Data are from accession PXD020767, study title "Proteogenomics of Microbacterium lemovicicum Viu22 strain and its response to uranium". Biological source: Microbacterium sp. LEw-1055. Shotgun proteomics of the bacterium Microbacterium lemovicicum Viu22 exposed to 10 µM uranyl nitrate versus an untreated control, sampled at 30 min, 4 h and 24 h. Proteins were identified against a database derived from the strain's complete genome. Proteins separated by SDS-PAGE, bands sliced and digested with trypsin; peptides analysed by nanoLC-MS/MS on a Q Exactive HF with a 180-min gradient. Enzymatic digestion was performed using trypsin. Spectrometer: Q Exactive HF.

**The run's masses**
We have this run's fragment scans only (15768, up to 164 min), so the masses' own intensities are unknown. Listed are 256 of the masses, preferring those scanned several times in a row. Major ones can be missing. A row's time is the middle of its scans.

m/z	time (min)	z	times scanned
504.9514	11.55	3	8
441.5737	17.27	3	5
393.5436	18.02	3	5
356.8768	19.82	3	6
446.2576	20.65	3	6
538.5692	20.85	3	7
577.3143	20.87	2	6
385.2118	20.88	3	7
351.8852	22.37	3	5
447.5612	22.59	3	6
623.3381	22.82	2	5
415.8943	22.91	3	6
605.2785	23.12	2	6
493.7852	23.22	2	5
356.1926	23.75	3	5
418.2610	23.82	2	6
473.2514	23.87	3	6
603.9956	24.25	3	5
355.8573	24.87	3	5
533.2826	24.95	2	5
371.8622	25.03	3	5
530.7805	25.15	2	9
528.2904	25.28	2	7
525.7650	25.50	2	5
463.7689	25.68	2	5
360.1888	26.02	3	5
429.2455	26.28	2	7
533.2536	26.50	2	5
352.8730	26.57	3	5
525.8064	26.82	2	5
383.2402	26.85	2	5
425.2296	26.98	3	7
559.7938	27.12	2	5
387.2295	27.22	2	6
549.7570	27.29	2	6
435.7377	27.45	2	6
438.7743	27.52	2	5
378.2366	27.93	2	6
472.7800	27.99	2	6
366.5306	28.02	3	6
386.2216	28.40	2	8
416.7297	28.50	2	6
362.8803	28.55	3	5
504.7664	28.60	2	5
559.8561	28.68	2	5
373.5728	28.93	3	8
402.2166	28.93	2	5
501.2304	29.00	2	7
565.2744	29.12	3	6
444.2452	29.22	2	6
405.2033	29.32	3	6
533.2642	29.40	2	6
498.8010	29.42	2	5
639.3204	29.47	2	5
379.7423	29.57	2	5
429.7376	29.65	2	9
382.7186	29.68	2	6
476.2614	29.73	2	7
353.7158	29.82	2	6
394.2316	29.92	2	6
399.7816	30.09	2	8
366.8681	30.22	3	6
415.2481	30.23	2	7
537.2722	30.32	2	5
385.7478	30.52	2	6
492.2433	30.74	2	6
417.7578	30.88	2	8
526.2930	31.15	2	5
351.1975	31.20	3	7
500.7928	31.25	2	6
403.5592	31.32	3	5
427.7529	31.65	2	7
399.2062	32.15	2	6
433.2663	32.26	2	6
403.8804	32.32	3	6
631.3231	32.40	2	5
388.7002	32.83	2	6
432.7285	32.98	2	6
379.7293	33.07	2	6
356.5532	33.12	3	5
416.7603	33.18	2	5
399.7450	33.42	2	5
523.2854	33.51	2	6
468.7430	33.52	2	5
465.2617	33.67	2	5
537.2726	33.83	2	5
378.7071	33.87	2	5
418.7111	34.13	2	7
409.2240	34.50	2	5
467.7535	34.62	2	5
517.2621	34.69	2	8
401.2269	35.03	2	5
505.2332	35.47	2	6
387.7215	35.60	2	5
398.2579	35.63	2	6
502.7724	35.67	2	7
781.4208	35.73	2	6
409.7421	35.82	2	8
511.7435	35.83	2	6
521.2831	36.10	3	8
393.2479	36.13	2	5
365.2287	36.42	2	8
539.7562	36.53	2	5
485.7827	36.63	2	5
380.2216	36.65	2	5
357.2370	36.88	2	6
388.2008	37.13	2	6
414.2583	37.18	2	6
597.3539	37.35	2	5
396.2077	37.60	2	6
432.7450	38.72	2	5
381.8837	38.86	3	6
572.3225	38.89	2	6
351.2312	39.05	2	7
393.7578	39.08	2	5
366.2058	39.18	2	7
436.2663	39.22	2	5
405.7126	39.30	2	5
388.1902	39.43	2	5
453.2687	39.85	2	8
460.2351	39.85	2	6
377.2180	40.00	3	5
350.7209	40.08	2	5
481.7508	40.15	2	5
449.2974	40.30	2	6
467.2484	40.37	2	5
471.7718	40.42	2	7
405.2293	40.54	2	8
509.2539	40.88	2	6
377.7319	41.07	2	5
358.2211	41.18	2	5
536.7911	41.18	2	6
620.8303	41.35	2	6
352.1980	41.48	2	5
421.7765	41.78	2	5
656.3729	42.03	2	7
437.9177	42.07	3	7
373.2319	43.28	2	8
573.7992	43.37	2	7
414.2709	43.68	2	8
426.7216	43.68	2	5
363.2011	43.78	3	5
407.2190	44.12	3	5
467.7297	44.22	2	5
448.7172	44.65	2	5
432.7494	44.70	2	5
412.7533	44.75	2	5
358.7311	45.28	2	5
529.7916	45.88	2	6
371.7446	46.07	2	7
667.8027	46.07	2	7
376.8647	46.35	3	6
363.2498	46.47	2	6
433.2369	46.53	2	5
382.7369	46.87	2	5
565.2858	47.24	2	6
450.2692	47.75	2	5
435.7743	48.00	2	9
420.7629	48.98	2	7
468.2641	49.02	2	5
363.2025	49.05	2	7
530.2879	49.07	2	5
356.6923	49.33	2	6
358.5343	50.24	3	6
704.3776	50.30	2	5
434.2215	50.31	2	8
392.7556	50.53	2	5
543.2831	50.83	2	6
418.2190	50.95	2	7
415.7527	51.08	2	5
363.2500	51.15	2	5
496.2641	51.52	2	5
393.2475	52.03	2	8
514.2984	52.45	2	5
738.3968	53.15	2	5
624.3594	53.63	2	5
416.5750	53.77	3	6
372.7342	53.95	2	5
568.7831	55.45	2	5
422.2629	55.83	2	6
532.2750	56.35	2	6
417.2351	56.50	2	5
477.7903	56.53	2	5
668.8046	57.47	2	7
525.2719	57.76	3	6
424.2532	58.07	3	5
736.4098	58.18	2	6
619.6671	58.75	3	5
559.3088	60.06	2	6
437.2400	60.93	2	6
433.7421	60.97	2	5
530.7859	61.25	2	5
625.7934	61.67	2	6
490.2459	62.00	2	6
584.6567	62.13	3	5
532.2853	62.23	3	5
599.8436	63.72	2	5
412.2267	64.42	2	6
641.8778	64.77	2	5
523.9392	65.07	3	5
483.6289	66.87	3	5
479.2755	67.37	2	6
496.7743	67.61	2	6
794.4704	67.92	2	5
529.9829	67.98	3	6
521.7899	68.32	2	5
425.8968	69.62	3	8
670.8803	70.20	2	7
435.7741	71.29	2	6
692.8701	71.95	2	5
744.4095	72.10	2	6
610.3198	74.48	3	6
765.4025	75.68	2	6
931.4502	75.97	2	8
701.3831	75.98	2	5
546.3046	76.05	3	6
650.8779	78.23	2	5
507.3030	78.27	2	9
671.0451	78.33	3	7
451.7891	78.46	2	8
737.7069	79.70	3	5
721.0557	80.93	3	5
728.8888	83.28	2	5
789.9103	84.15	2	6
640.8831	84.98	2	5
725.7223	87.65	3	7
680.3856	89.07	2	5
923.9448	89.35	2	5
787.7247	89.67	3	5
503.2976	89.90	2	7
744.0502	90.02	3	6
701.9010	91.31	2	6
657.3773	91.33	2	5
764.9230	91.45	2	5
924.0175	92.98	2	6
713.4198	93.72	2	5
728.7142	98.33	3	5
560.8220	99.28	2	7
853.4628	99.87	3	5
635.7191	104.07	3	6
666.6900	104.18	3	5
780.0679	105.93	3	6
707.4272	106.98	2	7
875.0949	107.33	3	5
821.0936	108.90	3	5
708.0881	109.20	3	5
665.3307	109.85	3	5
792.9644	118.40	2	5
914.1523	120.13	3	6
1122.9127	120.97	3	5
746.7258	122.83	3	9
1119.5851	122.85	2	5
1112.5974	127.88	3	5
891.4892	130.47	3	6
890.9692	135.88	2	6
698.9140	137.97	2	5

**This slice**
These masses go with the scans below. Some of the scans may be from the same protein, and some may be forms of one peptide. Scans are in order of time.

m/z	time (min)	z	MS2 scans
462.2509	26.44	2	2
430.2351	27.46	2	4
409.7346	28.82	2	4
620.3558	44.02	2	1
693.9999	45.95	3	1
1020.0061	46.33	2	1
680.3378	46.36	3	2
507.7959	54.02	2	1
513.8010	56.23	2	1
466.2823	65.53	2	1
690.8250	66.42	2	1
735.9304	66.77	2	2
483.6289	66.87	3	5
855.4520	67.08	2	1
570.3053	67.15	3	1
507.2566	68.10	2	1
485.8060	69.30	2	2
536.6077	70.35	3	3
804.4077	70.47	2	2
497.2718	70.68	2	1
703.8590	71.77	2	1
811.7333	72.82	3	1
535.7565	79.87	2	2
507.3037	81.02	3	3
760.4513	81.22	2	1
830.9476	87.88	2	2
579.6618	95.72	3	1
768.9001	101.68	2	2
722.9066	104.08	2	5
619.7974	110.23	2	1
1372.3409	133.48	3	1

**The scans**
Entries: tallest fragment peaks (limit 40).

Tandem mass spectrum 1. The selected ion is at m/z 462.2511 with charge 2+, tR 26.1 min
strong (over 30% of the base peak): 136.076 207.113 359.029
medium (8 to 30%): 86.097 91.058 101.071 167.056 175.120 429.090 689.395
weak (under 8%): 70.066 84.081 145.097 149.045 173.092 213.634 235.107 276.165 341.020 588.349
Proposed sequence: YATAQITR
Certainty: 99%
Peak labels: 175.120 (y1), 276.165 (y2), 588.349 (y5), 689.395 (y6), 235.107 (b2), 207.113 (a2), 145.097 (internal AT-CO), 173.092 (internal AT), 86.097 (Imm-L/I), 101.071 (Imm-Q), 136.076 (Imm-Y)

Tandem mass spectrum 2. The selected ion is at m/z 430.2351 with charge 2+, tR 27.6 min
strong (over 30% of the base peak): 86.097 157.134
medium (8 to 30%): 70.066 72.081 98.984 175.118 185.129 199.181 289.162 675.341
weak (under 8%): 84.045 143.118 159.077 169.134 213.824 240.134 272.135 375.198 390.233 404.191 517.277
Proposed sequence: ALGTIDNR
Certainty: 99%
Source protein: Isocitrate dehydrogenase [NADP] (NS220_11860, A0A147EVQ0, Microbacterium testaceum)
Peak labels: 175.118 (y1), 289.162 (y2), 404.191 (y3), 517.277 (y4), 675.341 (y6), 185.129 (b2), 272.135 (y2-NH3), 157.134 (a2), 159.077 (internal GT), 86.097 (Imm-L/I)

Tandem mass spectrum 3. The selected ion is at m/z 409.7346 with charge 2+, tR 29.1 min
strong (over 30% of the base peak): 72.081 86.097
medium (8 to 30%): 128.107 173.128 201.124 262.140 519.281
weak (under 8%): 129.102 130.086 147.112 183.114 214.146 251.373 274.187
Proposed sequence: VTVSGIDK
Certainty: 99%
Peak labels: 147.112 (y1), 262.140 (y2), 519.281 (y5), 201.124 (b2), 129.102 (y1-H2O), 130.086 (y1-NH3), 183.114 (b2-H2O), 173.128 (a2), 72.081 (Imm-V), 86.097 (Imm-L/I)

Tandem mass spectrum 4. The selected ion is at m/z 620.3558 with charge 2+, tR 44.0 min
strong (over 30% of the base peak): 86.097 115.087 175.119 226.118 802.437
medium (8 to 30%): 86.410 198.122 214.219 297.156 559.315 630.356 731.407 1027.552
Proposed sequence: IVPQATAGVVER
Certainty: 99%
Peak labels: 175.119 (y1), 559.315 (y5), 630.356 (y6), 731.407 (y7), 802.437 (y8), 1027.552 (y10), 198.122 (internal PQ-CO), 226.118 (internal PQ), 297.156 (internal PQA), 86.097 (Imm-L/I)

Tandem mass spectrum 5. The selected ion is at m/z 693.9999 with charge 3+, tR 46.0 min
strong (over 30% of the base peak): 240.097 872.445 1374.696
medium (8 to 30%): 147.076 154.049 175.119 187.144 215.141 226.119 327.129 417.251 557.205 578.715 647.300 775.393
Proposed sequence: EQSM(ox)TITGGSSLPKDDIER
Certainty: 90%
Peak labels: 175.119 (y1), 417.251 (y3), 647.300 (y5), 775.393 (y6), 872.445 (y7), 1374.696 (y13), 240.097 (b2-H2O), 327.129 (b3-H2O), 187.144 (internal TI-CO), 215.141 (internal TI)

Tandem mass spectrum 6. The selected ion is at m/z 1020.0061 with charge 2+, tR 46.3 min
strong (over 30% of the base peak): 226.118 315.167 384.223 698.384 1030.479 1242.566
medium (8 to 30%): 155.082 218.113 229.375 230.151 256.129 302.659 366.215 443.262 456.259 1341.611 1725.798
Proposed sequence: TTADADARIDPDVPGTKPQA
Certainty: 90%
Peak labels: 218.113 (y2), 315.167 (y3), 443.262 (y4), 698.384 (y7), 1030.479 (b10), 1242.566 (b12), 256.129 (b3-H2O), 155.082 (internal PG), 226.118 (internal PQ), 230.151 (internal TK), 384.223 (internal PGTK), 456.259 (internal DARI)

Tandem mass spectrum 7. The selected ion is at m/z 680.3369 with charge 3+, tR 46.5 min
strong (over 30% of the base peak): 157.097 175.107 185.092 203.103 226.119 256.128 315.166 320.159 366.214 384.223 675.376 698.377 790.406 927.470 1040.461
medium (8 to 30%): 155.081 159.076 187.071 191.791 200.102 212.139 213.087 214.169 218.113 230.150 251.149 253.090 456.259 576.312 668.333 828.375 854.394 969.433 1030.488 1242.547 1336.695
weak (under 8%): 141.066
Same neutral mass as scan 6, in a different charge state and at about the same time. Shared peaks include that scan's b10, b12, y2, y3 and y7.
Proposed sequence: TTADADARIDPDVPGTKPQA
Certainty: 90%
Peak labels: 218.113 (y2), 315.166 (y3), 698.377 (y7), 790.406 (y15 2+), 203.103 (b2), 1030.488 (b10), 1242.547 (b12), 200.102 (y2-H2O), 185.092 (b2-H2O), 256.128 (b3-H2O), 175.107 (a2), 141.066 (internal GT-H2O), 155.081 (internal PG), 159.076 (internal GT), 187.071 (internal AD), 212.139 (internal TK-H2O), 213.087 (internal DP), 226.119 (internal PQ), 230.150 (internal TK), 384.223 (internal PGTK), 456.259 (internal DARI)

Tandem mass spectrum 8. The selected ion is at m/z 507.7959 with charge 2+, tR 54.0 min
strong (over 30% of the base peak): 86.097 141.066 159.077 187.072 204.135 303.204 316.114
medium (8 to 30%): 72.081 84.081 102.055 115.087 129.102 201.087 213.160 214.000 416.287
Proposed sequence: ADEAIVIVGK
Certainty: 98%
Source protein: Flotillin (RSA3_00635, A0A147FCI6, Microbacterium testaceum)
Peak labels: 204.135 (y2), 303.204 (y3), 416.287 (y4), 187.072 (b2), 316.114 (b3), 129.102 (y1-H2O), 159.077 (a2), 201.087 (internal EA), 213.160 (internal IV), 72.081 (Imm-V), 84.081 (Imm-K-NH3), 86.097 (Imm-L/I), 102.055 (Imm-E)

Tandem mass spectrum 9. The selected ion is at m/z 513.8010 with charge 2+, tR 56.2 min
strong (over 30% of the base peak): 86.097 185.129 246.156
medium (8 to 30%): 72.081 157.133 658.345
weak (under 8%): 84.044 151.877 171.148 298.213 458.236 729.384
Proposed sequence: LALAVTPDAR
Certainty: 99%
Peak labels: 246.156 (y2), 458.236 (y4), 729.384 (y7), 185.129 (b2), 298.213 (b3), 157.133 (a2), 72.081 (Imm-V), 86.097 (Imm-L/I)

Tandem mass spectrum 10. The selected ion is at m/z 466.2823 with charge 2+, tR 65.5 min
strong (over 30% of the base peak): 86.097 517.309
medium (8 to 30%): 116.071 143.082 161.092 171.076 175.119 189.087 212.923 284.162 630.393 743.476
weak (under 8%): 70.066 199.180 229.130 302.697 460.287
Proposed sequence: STLLGTLAR
Certainty: 99%
Peak labels: 175.119 (y1), 460.287 (y4), 517.309 (y5), 630.393 (y6), 743.476 (y7), 189.087 (b2), 229.130 (y2-NH3), 171.076 (b2-H2O), 284.162 (b3-H2O), 161.092 (a2), 86.097 (Imm-L/I)

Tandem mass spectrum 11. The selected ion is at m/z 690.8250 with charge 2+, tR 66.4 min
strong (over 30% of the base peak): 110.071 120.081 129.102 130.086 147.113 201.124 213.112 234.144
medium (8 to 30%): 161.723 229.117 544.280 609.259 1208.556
Proposed sequence: DLDGAHIDYFSK
Certainty: 90%
Peak labels: 147.113 (y1), 234.144 (y2), 544.280 (y4), 229.117 (b2), 609.259 (b6), 129.102 (y1-H2O), 130.086 (y1-NH3), 201.124 (a2), 110.071 (Imm-H), 120.081 (Imm-F)

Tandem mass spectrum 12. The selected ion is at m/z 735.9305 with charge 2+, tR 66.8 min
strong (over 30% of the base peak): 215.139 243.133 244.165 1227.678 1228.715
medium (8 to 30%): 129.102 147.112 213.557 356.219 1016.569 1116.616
Proposed sequence: IELVLEPVSPKPK, carrying a sodium ion in place of a proton (+21.982 Da) at an undetermined site
Certainty: 40%
Peak labels: 147.112 (y1), 244.165 (y2), 1016.569 (y9), 1228.715 (y11), 243.133 (b2), 356.219 (b3), 1227.678 (b11), 129.102 (y1-H2O), 215.139 (a2)

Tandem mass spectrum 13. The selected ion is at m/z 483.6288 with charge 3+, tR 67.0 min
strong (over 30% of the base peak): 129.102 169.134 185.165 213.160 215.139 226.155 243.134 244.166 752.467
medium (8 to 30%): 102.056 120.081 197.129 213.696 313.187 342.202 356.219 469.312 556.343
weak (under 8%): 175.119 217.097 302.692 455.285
Proposed sequence: IELVLEPVSPKPK
Certainty: 99%
Peak labels: 244.166 (y2), 469.312 (y4), 556.343 (y5), 752.467 (y7), 243.134 (b2), 356.219 (b3), 455.285 (b4), 129.102 (y1-H2O), 226.155 (y2-H2O), 215.139 (a2), 169.134 (internal PV-CO), 185.165 (internal LV-CO), 197.129 (internal PV), 213.160 (internal LV), 313.187 (internal SPK), 342.202 (internal ELV), 102.056 (Imm-E)

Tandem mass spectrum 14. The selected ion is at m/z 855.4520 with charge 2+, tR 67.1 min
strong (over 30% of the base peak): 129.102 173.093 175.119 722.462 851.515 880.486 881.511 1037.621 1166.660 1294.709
Proposed sequence: NGSGVQESVEHVLVVR as its M+1 isotope
Certainty: 85%
Alternative assignments: N(deam)GSGVQESVEHVLVVR [5%]
The extra dalton could be deamidation or an isotope peak.
Peak labels under the best match: 175.119 (y1), 722.462 (y6), 851.515 (y7), 1037.621 (y9), 1166.660 (y10), 1294.709 (y11)

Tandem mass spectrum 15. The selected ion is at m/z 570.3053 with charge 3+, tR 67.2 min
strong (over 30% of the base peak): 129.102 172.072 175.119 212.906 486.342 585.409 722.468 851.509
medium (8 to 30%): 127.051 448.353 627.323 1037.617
Proposed sequence: NGSGVQESVEHVLVVR
Certainty: 90%
Peak labels: 175.119 (y1), 486.342 (y4), 585.409 (y5), 722.468 (y6), 851.509 (y7), 1037.617 (y9), 172.072 (b2)

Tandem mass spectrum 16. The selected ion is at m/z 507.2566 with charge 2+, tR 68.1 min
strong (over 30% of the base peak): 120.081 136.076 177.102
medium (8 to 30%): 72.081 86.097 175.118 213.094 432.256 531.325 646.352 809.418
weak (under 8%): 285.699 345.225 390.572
Proposed sequence: GFYDVSGLR
Certainty: 99%
Source protein: Coproheme decarboxylase (chdC, A0A4Y3QR01, Microbacterium testaceum)
Peak labels: 175.118 (y1), 345.225 (y3), 432.256 (y4), 531.325 (y5), 646.352 (y6), 809.418 (y7), 177.102 (a2), 72.081 (Imm-V), 86.097 (Imm-L/I), 120.081 (Imm-F), 136.076 (Imm-Y)

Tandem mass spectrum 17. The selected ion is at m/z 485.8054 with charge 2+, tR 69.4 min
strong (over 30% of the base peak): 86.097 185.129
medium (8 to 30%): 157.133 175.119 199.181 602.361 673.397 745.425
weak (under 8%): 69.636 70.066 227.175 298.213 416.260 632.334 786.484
Proposed sequence: LALASVGALR
Certainty: 99%
Source protein: DUF4916 domain-containing protein (DC432_08630, A0A2T7WJS6, Microbacterium testaceum)
Peak labels: 175.119 (y1), 416.260 (y4), 602.361 (y6), 673.397 (y7), 786.484 (y8), 185.129 (b2), 298.213 (b3), 157.133 (a2), 86.097 (Imm-L/I)

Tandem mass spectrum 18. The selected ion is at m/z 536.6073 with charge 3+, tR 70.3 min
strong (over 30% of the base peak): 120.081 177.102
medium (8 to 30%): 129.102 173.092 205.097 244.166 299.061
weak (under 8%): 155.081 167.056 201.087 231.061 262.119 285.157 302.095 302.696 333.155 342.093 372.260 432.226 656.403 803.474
Proposed sequence: GFAEDDAVFNAVKPK
Certainty: 90%
Peak labels: 244.166 (y2), 372.260 (y3), 656.403 (y6), 803.474 (y7), 205.097 (b2), 129.102 (y1-H2O), 177.102 (a2), 173.092 (internal AE-CO), 201.087 (internal AE), 231.061 (internal DD), 262.119 (internal FN), 285.157 (internal NAV), 302.095 (internal DDA), 333.155 (internal FNA), 432.226 (internal AVFN), 120.081 (Imm-F)

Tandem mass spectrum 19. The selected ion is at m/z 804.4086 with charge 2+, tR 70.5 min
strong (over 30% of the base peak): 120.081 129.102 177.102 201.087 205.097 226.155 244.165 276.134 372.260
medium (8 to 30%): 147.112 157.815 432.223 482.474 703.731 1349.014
Same neutral mass as scan 18, at another charge and at about the same time. The peaks in common include scan 18's b2, y2 and y3.
Proposed sequence: GFAEDDAVFNAVKPK
Certainty: 90%
Peak labels: 147.112 (y1), 244.165 (y2), 372.260 (y3), 205.097 (b2), 276.134 (b3), 129.102 (y1-H2O), 226.155 (y2-H2O), 177.102 (a2), 201.087 (internal AE), 432.223 (internal AVFN), 120.081 (Imm-F)

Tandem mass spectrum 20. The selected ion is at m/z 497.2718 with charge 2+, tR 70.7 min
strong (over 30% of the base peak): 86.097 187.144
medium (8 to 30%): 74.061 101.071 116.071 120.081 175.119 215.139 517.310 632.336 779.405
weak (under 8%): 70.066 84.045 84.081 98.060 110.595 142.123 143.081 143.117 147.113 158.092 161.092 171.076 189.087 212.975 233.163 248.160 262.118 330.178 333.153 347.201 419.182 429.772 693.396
Proposed sequence: TLFDGITAR
Certainty: 99%
Source protein: Alpha/beta hydrolase (MTE01_22590, A0A4Y3QM22, Microbacterium testaceum)
Peak labels: 175.119 (y1), 347.201 (y3), 517.310 (y5), 632.336 (y6), 779.405 (y7), 215.139 (b2), 158.092 (y1-NH3), 330.178 (y3-NH3), 74.061 (a1), 187.144 (a2), 86.097 (Imm-L/I), 120.081 (Imm-F)

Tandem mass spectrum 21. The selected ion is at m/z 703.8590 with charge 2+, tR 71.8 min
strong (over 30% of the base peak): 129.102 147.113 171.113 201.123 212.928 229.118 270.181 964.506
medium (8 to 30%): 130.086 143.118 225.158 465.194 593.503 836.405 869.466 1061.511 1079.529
Proposed sequence: VEVDPLTGIDQAK with a sodium ion in place of a proton (+21.982 Da); the site is not settled
Certainty: 40%
Peak labels: 147.113 (y1), 964.506 (y9), 1079.529 (y10), 229.118 (b2), 1061.511 (b10), 129.102 (y1-H2O), 130.086 (y1-NH3), 201.123 (a2), 143.118 (internal GI-CO), 171.113 (internal GI)

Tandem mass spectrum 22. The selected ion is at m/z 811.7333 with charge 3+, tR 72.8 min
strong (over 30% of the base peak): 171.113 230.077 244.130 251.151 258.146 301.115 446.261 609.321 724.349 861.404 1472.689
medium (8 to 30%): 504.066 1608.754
Proposed sequence: VANDALQLHGGYGYLHDYGIEK
Certainty: 90%
Peak labels: 446.261 (y4), 609.321 (y5), 724.349 (y6), 861.404 (y7), 1608.754 (y14), 171.113 (b2), 258.146 (y2-H2O), 230.077 (internal ND), 251.151 (internal LH), 301.115 (internal AND)

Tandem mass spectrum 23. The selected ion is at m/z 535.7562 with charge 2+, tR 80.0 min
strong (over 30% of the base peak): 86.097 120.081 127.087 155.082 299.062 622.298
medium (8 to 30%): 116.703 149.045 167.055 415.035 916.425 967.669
Proposed sequence: GPFFGEFGGR
Certainty: 60%
Source protein: Tryptophan synthase beta chain (trpB, A0AAJ5VEG7, Microbacterium maritypicum), if the peptide is right
Peak labels: 622.298 (y6), 916.425 (y8), 155.082 (b2), 127.087 (a2), 120.081 (Imm-F)

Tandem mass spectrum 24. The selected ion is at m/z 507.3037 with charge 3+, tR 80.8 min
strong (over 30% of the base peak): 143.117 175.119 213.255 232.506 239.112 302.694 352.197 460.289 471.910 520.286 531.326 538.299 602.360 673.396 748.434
Proposed sequence: THLVSPLVAAATAIR
Certainty: 99%
Source protein: 3-isopropylmalate dehydratase large subunit (leuC, A0ACD4B1P6, Microbacterium maritypicum)
Peak labels: 175.119 (y1), 460.289 (y4), 531.326 (y5), 602.360 (y6), 673.396 (y7), 239.112 (b2), 352.197 (b3), 538.299 (b5), 748.434 (b7), 520.286 (b5-H2O)

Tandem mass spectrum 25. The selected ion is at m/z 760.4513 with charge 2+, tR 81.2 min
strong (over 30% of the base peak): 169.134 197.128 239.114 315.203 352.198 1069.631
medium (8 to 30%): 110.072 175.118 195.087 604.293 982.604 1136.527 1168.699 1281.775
Same neutral mass as scan 24, at another charge and at about the same time. Recurring here: that scan's b2, b3 and y1.
Proposed sequence: THLVSPLVAAATAIR
Certainty: 90%
Source protein: 3-isopropylmalate dehydratase large subunit (leuC, A0ACD4B1P6, Microbacterium maritypicum)
Peak labels: 175.118 (y1), 982.604 (y10), 1069.631 (y11), 1168.699 (y12), 1281.775 (y13), 239.114 (b2), 352.198 (b3), 110.072 (Imm-H)

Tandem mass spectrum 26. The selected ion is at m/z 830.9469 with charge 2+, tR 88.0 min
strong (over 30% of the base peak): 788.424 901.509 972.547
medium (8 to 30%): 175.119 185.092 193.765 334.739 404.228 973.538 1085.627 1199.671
Proposed sequence: STTTANLAIALAETGAR
Certainty: 90%
Source protein: non-specific protein-tyrosine kinase (NS220_03830, A0A147F0T8, Microbacterium testaceum)
Peak labels: 175.119 (y1), 404.228 (y4), 788.424 (y8), 901.509 (y9), 972.547 (y10), 1085.627 (y11), 1199.671 (y12)

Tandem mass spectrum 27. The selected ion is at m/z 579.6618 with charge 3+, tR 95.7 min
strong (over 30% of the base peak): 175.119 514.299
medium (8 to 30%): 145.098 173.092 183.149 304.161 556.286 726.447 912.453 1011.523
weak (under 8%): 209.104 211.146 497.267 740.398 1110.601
Proposed sequence: TAVFHALGDVVIPLER
Certainty: 99%
Peak labels: 175.119 (y1), 304.161 (y2), 514.299 (y4), 726.447 (y6), 173.092 (b2), 556.286 (b5), 740.398 (b7), 912.453 (b9), 1011.523 (b10), 1110.601 (b11), 497.267 (y4-NH3), 145.098 (a2), 183.149 (internal IP-CO), 209.104 (internal HA), 211.146 (internal IP)

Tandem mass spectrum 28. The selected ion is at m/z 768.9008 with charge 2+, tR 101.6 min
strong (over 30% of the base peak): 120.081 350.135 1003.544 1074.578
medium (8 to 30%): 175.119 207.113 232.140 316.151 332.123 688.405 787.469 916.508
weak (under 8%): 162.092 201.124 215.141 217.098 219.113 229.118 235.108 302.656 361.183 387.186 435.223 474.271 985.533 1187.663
Proposed sequence: FSDLASEVTLLEGR
Certainty: 99%
Peak labels: 175.119 (y1), 232.140 (y2), 361.183 (y3), 474.271 (y4), 688.405 (y6), 787.469 (y7), 916.508 (y8), 1003.544 (y9), 1074.578 (y10), 1187.663 (y11), 235.108 (b2), 350.135 (b3), 985.533 (y9-H2O), 217.098 (b2-H2O), 332.123 (b3-H2O), 207.113 (a2), 201.124 (internal VT), 215.141 (internal TL), 229.118 (internal DL), 316.151 (internal SDL), 387.186 (internal SDLA), 120.081 (Imm-F)

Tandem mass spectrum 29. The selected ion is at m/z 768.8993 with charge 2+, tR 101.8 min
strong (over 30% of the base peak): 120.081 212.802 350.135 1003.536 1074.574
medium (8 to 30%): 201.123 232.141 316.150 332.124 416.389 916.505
Same precursor as scan 28 and at about the same time. Shared peaks include scan 28's b3, y2, y8, y9 and y10.
Proposed sequence: FSDLASEVTLLEGR
Certainty: 90%
Peak labels: 232.141 (y2), 916.505 (y8), 1003.536 (y9), 1074.574 (y10), 350.135 (b3), 332.124 (b3-H2O), 201.123 (internal VT), 316.150 (internal SDL), 120.081 (Imm-F)

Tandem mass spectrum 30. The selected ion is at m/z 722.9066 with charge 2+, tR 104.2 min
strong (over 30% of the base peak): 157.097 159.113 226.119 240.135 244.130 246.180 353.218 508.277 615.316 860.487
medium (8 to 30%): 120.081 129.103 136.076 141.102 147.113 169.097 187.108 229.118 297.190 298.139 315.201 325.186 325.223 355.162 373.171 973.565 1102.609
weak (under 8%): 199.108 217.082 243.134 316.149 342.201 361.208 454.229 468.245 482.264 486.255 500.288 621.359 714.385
Proposed sequence: VGSVELPAAIFDVK
Certainty: 99%
Peak labels: 147.113 (y1), 246.180 (y2), 361.208 (y3), 508.277 (y4), 621.359 (y5), 860.487 (y8), 973.565 (y9), 1102.609 (y10), 157.097 (b2), 244.130 (b3), 226.119 (b3-H2O), 325.186 (b4-H2O), 454.229 (b5-H2O), 129.103 (a2), 714.385 (parent-NH3 2+), 141.102 (internal PA-CO), 159.113 (internal SV-CO), 169.097 (internal PA), 187.108 (internal SV), 229.118 (internal VE), 240.135 (internal PAA), 243.134 (internal EL), 298.139 (internal SVE-H2O), 316.149 (internal SVE), 342.201 (internal VEL), 353.218 (internal LPAA), 373.171 (internal GSVE), 500.288 (internal PAAIF), 615.316 (internal PAAIFD), 120.081 (Imm-F)

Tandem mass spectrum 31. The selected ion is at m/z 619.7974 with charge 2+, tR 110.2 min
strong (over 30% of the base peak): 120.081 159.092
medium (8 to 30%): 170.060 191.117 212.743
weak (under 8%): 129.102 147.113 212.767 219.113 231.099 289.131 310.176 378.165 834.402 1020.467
Proposed sequence: FAWFTEFYK
Certainty: 99%
Peak labels: 147.113 (y1), 310.176 (y2), 834.402 (y6), 219.113 (b2), 129.102 (y1-H2O), 191.117 (a2), 231.099 (internal TE), 378.165 (internal FTE), 120.081 (Imm-F), 159.092 (Imm-W)

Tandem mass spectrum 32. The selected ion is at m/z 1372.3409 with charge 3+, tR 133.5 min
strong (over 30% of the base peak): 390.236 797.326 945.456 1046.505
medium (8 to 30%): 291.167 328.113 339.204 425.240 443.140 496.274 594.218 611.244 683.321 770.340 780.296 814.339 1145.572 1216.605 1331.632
Proposed sequence: unidentified

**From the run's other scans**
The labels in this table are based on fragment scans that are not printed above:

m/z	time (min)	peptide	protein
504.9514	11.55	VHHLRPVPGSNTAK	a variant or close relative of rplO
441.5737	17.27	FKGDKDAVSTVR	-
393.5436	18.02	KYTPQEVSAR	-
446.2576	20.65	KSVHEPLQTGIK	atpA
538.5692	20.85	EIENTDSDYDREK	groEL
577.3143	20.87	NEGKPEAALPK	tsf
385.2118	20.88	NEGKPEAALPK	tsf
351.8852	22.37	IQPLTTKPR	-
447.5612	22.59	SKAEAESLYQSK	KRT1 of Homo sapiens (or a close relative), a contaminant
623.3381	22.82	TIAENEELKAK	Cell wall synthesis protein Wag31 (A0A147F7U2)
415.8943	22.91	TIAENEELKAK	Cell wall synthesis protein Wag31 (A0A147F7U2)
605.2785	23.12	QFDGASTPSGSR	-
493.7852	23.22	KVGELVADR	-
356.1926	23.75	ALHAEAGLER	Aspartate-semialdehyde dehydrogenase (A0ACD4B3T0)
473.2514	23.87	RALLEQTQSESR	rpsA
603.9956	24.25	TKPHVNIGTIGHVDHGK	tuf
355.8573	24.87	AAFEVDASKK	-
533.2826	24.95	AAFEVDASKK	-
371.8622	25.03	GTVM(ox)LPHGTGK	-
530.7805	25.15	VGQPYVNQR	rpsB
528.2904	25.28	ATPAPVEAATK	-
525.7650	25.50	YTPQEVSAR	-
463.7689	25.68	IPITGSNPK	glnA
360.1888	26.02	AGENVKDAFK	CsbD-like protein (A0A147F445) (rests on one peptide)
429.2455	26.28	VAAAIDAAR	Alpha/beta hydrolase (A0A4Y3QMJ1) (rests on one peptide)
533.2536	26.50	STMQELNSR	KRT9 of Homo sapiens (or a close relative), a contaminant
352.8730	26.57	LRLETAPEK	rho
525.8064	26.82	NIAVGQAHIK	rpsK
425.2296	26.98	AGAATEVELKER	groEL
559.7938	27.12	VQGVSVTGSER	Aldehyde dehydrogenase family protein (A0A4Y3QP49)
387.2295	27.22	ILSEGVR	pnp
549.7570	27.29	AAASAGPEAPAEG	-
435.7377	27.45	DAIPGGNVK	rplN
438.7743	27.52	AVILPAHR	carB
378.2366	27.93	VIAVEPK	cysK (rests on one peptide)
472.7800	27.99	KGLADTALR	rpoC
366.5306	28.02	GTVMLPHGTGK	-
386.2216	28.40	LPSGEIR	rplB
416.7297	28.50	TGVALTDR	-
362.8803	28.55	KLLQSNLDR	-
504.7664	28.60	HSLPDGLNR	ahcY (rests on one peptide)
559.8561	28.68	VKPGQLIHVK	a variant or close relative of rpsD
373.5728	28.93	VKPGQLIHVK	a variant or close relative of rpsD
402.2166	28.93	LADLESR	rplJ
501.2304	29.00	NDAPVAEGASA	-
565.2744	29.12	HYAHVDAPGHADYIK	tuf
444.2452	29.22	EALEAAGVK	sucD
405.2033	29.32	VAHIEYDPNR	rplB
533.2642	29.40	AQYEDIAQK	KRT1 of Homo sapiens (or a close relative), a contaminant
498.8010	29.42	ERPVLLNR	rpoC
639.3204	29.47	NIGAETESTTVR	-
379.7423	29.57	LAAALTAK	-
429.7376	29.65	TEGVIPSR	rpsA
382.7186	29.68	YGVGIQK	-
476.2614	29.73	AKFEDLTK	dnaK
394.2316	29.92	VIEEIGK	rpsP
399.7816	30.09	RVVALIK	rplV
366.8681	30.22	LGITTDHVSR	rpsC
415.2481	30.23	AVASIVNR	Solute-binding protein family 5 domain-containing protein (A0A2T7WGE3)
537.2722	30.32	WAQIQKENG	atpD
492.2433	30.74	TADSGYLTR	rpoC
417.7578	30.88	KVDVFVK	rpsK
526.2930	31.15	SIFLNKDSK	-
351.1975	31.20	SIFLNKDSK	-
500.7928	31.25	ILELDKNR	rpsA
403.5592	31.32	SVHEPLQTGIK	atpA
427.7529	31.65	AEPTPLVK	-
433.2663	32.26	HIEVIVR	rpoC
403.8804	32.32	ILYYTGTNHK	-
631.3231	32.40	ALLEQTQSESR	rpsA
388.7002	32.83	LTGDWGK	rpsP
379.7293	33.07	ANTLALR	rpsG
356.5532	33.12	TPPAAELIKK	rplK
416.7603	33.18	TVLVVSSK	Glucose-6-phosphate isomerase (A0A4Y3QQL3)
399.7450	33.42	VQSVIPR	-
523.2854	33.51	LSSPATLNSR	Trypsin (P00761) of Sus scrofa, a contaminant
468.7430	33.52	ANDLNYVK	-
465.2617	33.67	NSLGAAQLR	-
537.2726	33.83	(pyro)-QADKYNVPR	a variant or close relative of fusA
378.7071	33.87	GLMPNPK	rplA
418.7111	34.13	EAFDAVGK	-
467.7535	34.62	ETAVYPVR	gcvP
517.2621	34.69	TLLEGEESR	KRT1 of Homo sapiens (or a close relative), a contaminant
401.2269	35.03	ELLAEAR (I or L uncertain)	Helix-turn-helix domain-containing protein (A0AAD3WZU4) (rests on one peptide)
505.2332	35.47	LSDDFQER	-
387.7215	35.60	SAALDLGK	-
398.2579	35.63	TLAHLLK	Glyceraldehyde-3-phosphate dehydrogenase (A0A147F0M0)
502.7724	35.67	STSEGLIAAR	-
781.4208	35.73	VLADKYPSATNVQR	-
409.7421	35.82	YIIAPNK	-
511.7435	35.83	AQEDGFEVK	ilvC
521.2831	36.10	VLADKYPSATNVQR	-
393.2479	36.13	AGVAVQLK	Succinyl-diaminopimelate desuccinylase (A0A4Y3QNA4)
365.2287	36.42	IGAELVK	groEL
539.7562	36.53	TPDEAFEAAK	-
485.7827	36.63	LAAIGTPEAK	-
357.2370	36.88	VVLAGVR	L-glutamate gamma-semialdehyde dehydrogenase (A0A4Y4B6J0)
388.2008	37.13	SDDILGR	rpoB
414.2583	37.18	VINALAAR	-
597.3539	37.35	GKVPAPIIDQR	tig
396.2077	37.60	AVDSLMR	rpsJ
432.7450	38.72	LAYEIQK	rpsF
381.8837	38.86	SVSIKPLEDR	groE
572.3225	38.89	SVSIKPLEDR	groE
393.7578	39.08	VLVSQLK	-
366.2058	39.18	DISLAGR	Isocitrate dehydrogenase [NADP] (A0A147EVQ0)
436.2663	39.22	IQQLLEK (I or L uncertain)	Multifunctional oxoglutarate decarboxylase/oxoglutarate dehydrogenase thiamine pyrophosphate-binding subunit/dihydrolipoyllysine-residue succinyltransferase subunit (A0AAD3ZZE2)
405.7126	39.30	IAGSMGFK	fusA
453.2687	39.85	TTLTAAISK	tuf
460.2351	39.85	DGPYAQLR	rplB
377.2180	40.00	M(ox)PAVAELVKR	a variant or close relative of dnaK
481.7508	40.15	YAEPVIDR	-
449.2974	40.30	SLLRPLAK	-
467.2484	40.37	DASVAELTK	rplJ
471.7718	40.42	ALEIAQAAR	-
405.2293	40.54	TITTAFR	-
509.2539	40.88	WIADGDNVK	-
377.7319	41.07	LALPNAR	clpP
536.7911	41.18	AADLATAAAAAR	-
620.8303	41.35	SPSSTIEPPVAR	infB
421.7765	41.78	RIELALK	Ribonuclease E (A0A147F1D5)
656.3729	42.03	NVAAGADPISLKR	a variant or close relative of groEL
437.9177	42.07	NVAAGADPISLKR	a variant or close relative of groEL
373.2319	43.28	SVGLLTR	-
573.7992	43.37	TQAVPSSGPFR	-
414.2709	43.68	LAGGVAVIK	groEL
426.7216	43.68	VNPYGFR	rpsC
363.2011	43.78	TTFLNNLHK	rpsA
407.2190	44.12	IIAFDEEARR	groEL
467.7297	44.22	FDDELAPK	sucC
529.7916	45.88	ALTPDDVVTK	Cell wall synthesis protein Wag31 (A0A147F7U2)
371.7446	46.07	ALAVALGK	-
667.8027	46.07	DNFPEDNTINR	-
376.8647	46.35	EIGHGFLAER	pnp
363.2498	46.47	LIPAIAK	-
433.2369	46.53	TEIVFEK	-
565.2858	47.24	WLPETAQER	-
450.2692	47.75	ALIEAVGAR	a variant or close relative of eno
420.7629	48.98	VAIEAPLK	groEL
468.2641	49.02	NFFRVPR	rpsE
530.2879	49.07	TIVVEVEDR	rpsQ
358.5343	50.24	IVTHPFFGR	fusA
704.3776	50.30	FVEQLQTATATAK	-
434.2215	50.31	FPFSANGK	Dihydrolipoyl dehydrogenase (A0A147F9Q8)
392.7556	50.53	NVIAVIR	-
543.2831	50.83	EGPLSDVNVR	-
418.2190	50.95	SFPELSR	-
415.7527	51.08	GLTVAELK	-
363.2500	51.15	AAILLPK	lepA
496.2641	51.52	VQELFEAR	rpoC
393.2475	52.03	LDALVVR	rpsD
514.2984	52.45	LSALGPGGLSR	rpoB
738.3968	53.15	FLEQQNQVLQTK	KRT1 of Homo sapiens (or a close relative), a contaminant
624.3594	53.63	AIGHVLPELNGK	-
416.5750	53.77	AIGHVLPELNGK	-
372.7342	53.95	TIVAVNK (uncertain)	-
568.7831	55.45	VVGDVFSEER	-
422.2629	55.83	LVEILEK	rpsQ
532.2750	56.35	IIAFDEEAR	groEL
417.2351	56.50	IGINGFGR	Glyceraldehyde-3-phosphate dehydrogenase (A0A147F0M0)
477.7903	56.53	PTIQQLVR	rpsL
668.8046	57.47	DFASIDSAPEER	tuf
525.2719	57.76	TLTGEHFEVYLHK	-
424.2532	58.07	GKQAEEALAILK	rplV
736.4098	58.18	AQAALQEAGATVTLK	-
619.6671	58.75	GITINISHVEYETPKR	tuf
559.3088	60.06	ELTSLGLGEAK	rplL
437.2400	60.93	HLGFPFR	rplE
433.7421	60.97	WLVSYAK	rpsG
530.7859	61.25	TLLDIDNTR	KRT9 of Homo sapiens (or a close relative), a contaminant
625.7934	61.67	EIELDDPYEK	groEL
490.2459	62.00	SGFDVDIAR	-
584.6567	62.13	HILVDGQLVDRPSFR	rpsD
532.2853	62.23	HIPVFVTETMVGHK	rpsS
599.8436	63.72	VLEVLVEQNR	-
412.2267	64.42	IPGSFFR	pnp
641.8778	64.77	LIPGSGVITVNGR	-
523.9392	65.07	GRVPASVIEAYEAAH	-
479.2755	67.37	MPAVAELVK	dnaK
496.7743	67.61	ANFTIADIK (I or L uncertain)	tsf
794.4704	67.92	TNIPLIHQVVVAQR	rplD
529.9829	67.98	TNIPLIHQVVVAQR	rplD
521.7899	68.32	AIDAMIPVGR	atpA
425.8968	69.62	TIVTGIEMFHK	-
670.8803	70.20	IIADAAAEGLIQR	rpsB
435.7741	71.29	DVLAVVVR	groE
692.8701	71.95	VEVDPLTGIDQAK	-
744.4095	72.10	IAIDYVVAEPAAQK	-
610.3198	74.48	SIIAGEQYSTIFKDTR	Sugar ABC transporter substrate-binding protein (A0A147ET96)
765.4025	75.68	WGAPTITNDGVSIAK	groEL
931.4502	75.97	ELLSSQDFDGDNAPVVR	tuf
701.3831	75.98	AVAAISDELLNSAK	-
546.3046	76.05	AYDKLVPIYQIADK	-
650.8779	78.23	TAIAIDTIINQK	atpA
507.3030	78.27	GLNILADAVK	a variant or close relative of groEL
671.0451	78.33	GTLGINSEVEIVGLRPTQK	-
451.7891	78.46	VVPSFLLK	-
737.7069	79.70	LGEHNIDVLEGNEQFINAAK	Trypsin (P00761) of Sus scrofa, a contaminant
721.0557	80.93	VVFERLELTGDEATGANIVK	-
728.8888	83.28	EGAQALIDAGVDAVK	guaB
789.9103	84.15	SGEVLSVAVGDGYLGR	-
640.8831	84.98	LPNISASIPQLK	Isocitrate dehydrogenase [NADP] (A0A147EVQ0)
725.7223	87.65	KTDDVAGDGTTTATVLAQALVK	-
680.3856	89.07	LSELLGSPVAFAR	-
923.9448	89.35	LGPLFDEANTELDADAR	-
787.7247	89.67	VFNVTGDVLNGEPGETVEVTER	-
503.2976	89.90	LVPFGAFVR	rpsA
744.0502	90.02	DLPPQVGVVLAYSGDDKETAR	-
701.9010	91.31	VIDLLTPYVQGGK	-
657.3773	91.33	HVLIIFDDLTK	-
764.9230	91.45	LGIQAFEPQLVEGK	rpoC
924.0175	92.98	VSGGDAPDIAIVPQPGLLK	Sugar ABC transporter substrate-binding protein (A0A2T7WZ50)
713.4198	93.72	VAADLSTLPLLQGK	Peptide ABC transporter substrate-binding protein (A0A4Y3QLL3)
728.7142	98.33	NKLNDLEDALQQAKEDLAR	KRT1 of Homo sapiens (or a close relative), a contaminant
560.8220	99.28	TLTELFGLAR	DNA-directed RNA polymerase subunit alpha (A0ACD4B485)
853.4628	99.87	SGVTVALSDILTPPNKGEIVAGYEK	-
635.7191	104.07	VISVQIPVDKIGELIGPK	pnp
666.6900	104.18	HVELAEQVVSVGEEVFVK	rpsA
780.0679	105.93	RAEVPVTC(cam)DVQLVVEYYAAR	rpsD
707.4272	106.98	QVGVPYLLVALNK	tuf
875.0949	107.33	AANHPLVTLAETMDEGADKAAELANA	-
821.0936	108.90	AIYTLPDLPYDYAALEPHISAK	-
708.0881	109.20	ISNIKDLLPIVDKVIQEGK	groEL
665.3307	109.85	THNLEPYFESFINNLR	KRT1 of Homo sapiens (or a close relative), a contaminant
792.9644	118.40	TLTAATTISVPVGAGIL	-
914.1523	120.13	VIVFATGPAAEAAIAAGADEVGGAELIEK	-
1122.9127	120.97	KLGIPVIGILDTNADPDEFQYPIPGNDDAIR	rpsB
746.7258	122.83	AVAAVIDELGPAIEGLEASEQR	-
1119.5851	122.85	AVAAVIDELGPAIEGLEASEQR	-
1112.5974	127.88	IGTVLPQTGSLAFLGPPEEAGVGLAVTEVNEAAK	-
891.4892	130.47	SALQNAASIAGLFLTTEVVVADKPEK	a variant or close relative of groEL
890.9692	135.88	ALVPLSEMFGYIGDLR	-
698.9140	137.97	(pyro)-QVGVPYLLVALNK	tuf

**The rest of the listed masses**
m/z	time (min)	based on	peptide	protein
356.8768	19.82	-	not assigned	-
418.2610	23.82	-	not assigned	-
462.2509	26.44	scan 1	YATAQITR	-
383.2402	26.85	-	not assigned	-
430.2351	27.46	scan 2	ALGTIDNR	Isocitrate dehydrogenase [NADP] (A0A147EVQ0)
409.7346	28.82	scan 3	VTVSGIDK	-
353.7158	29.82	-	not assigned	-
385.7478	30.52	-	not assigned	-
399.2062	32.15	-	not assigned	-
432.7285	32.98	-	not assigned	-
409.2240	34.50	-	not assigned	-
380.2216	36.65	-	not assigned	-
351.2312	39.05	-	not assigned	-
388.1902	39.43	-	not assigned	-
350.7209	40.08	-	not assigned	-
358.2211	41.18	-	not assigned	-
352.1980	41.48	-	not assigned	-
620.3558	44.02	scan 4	IVPQATAGVVER	-
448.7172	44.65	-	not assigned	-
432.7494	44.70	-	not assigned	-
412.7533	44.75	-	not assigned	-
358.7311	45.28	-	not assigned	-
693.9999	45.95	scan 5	EQSM(ox)TITGGSSLPKDDIER	-
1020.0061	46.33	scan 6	TTADADARIDPDVPGTKPQA	-
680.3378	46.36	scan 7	TTADADARIDPDVPGTKPQA	-
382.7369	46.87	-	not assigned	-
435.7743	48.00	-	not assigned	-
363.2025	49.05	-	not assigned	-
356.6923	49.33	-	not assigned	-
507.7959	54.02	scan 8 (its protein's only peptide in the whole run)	ADEAIVIVGK	Flotillin (A0A147FCI6) (rests on one peptide)
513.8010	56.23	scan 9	LALAVTPDAR	-
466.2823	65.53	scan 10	STLLGTLAR	-
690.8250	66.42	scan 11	DLDGAHIDYFSK	-
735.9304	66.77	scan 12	IELVLEPVSPKPK plus a sodium ion in place of a proton (+21.982 Da), site not determined (only a guess)	-
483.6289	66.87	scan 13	IELVLEPVSPKPK	-
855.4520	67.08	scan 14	NGSGVQESVEHVLVVR as its M+1 isotope	-
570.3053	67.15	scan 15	NGSGVQESVEHVLVVR	-
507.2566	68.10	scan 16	GFYDVSGLR	chdC
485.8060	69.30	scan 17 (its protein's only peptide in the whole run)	LALASVGALR	DUF4916 domain-containing protein (A0A2T7WJS6) (rests on one peptide)
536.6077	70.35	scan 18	GFAEDDAVFNAVKPK	-
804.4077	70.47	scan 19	GFAEDDAVFNAVKPK	-
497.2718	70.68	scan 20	TLFDGITAR	Alpha/beta hydrolase (A0A4Y3QM22)
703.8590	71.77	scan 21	VEVDPLTGIDQAK, carrying a sodium ion in place of a proton (+21.982 Da) at an undetermined site (only a guess)	-
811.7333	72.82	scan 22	VANDALQLHGGYGYLHDYGIEK	-
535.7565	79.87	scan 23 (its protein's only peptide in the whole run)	GPFFGEFGGR (uncertain)	trpB, if the peptide is right (rests on one peptide)
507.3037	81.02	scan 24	THLVSPLVAAATAIR	leuC
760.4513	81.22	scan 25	THLVSPLVAAATAIR	leuC
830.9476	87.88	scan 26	STTTANLAIALAETGAR	non-specific protein-tyrosine kinase (A0A147F0T8)
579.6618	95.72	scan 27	TAVFHALGDVVIPLER	-
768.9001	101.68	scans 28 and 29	FSDLASEVTLLEGR	-
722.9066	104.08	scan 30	VGSVELPAAIFDVK	-
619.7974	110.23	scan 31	FAWFTEFYK	-
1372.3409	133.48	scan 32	not assigned	-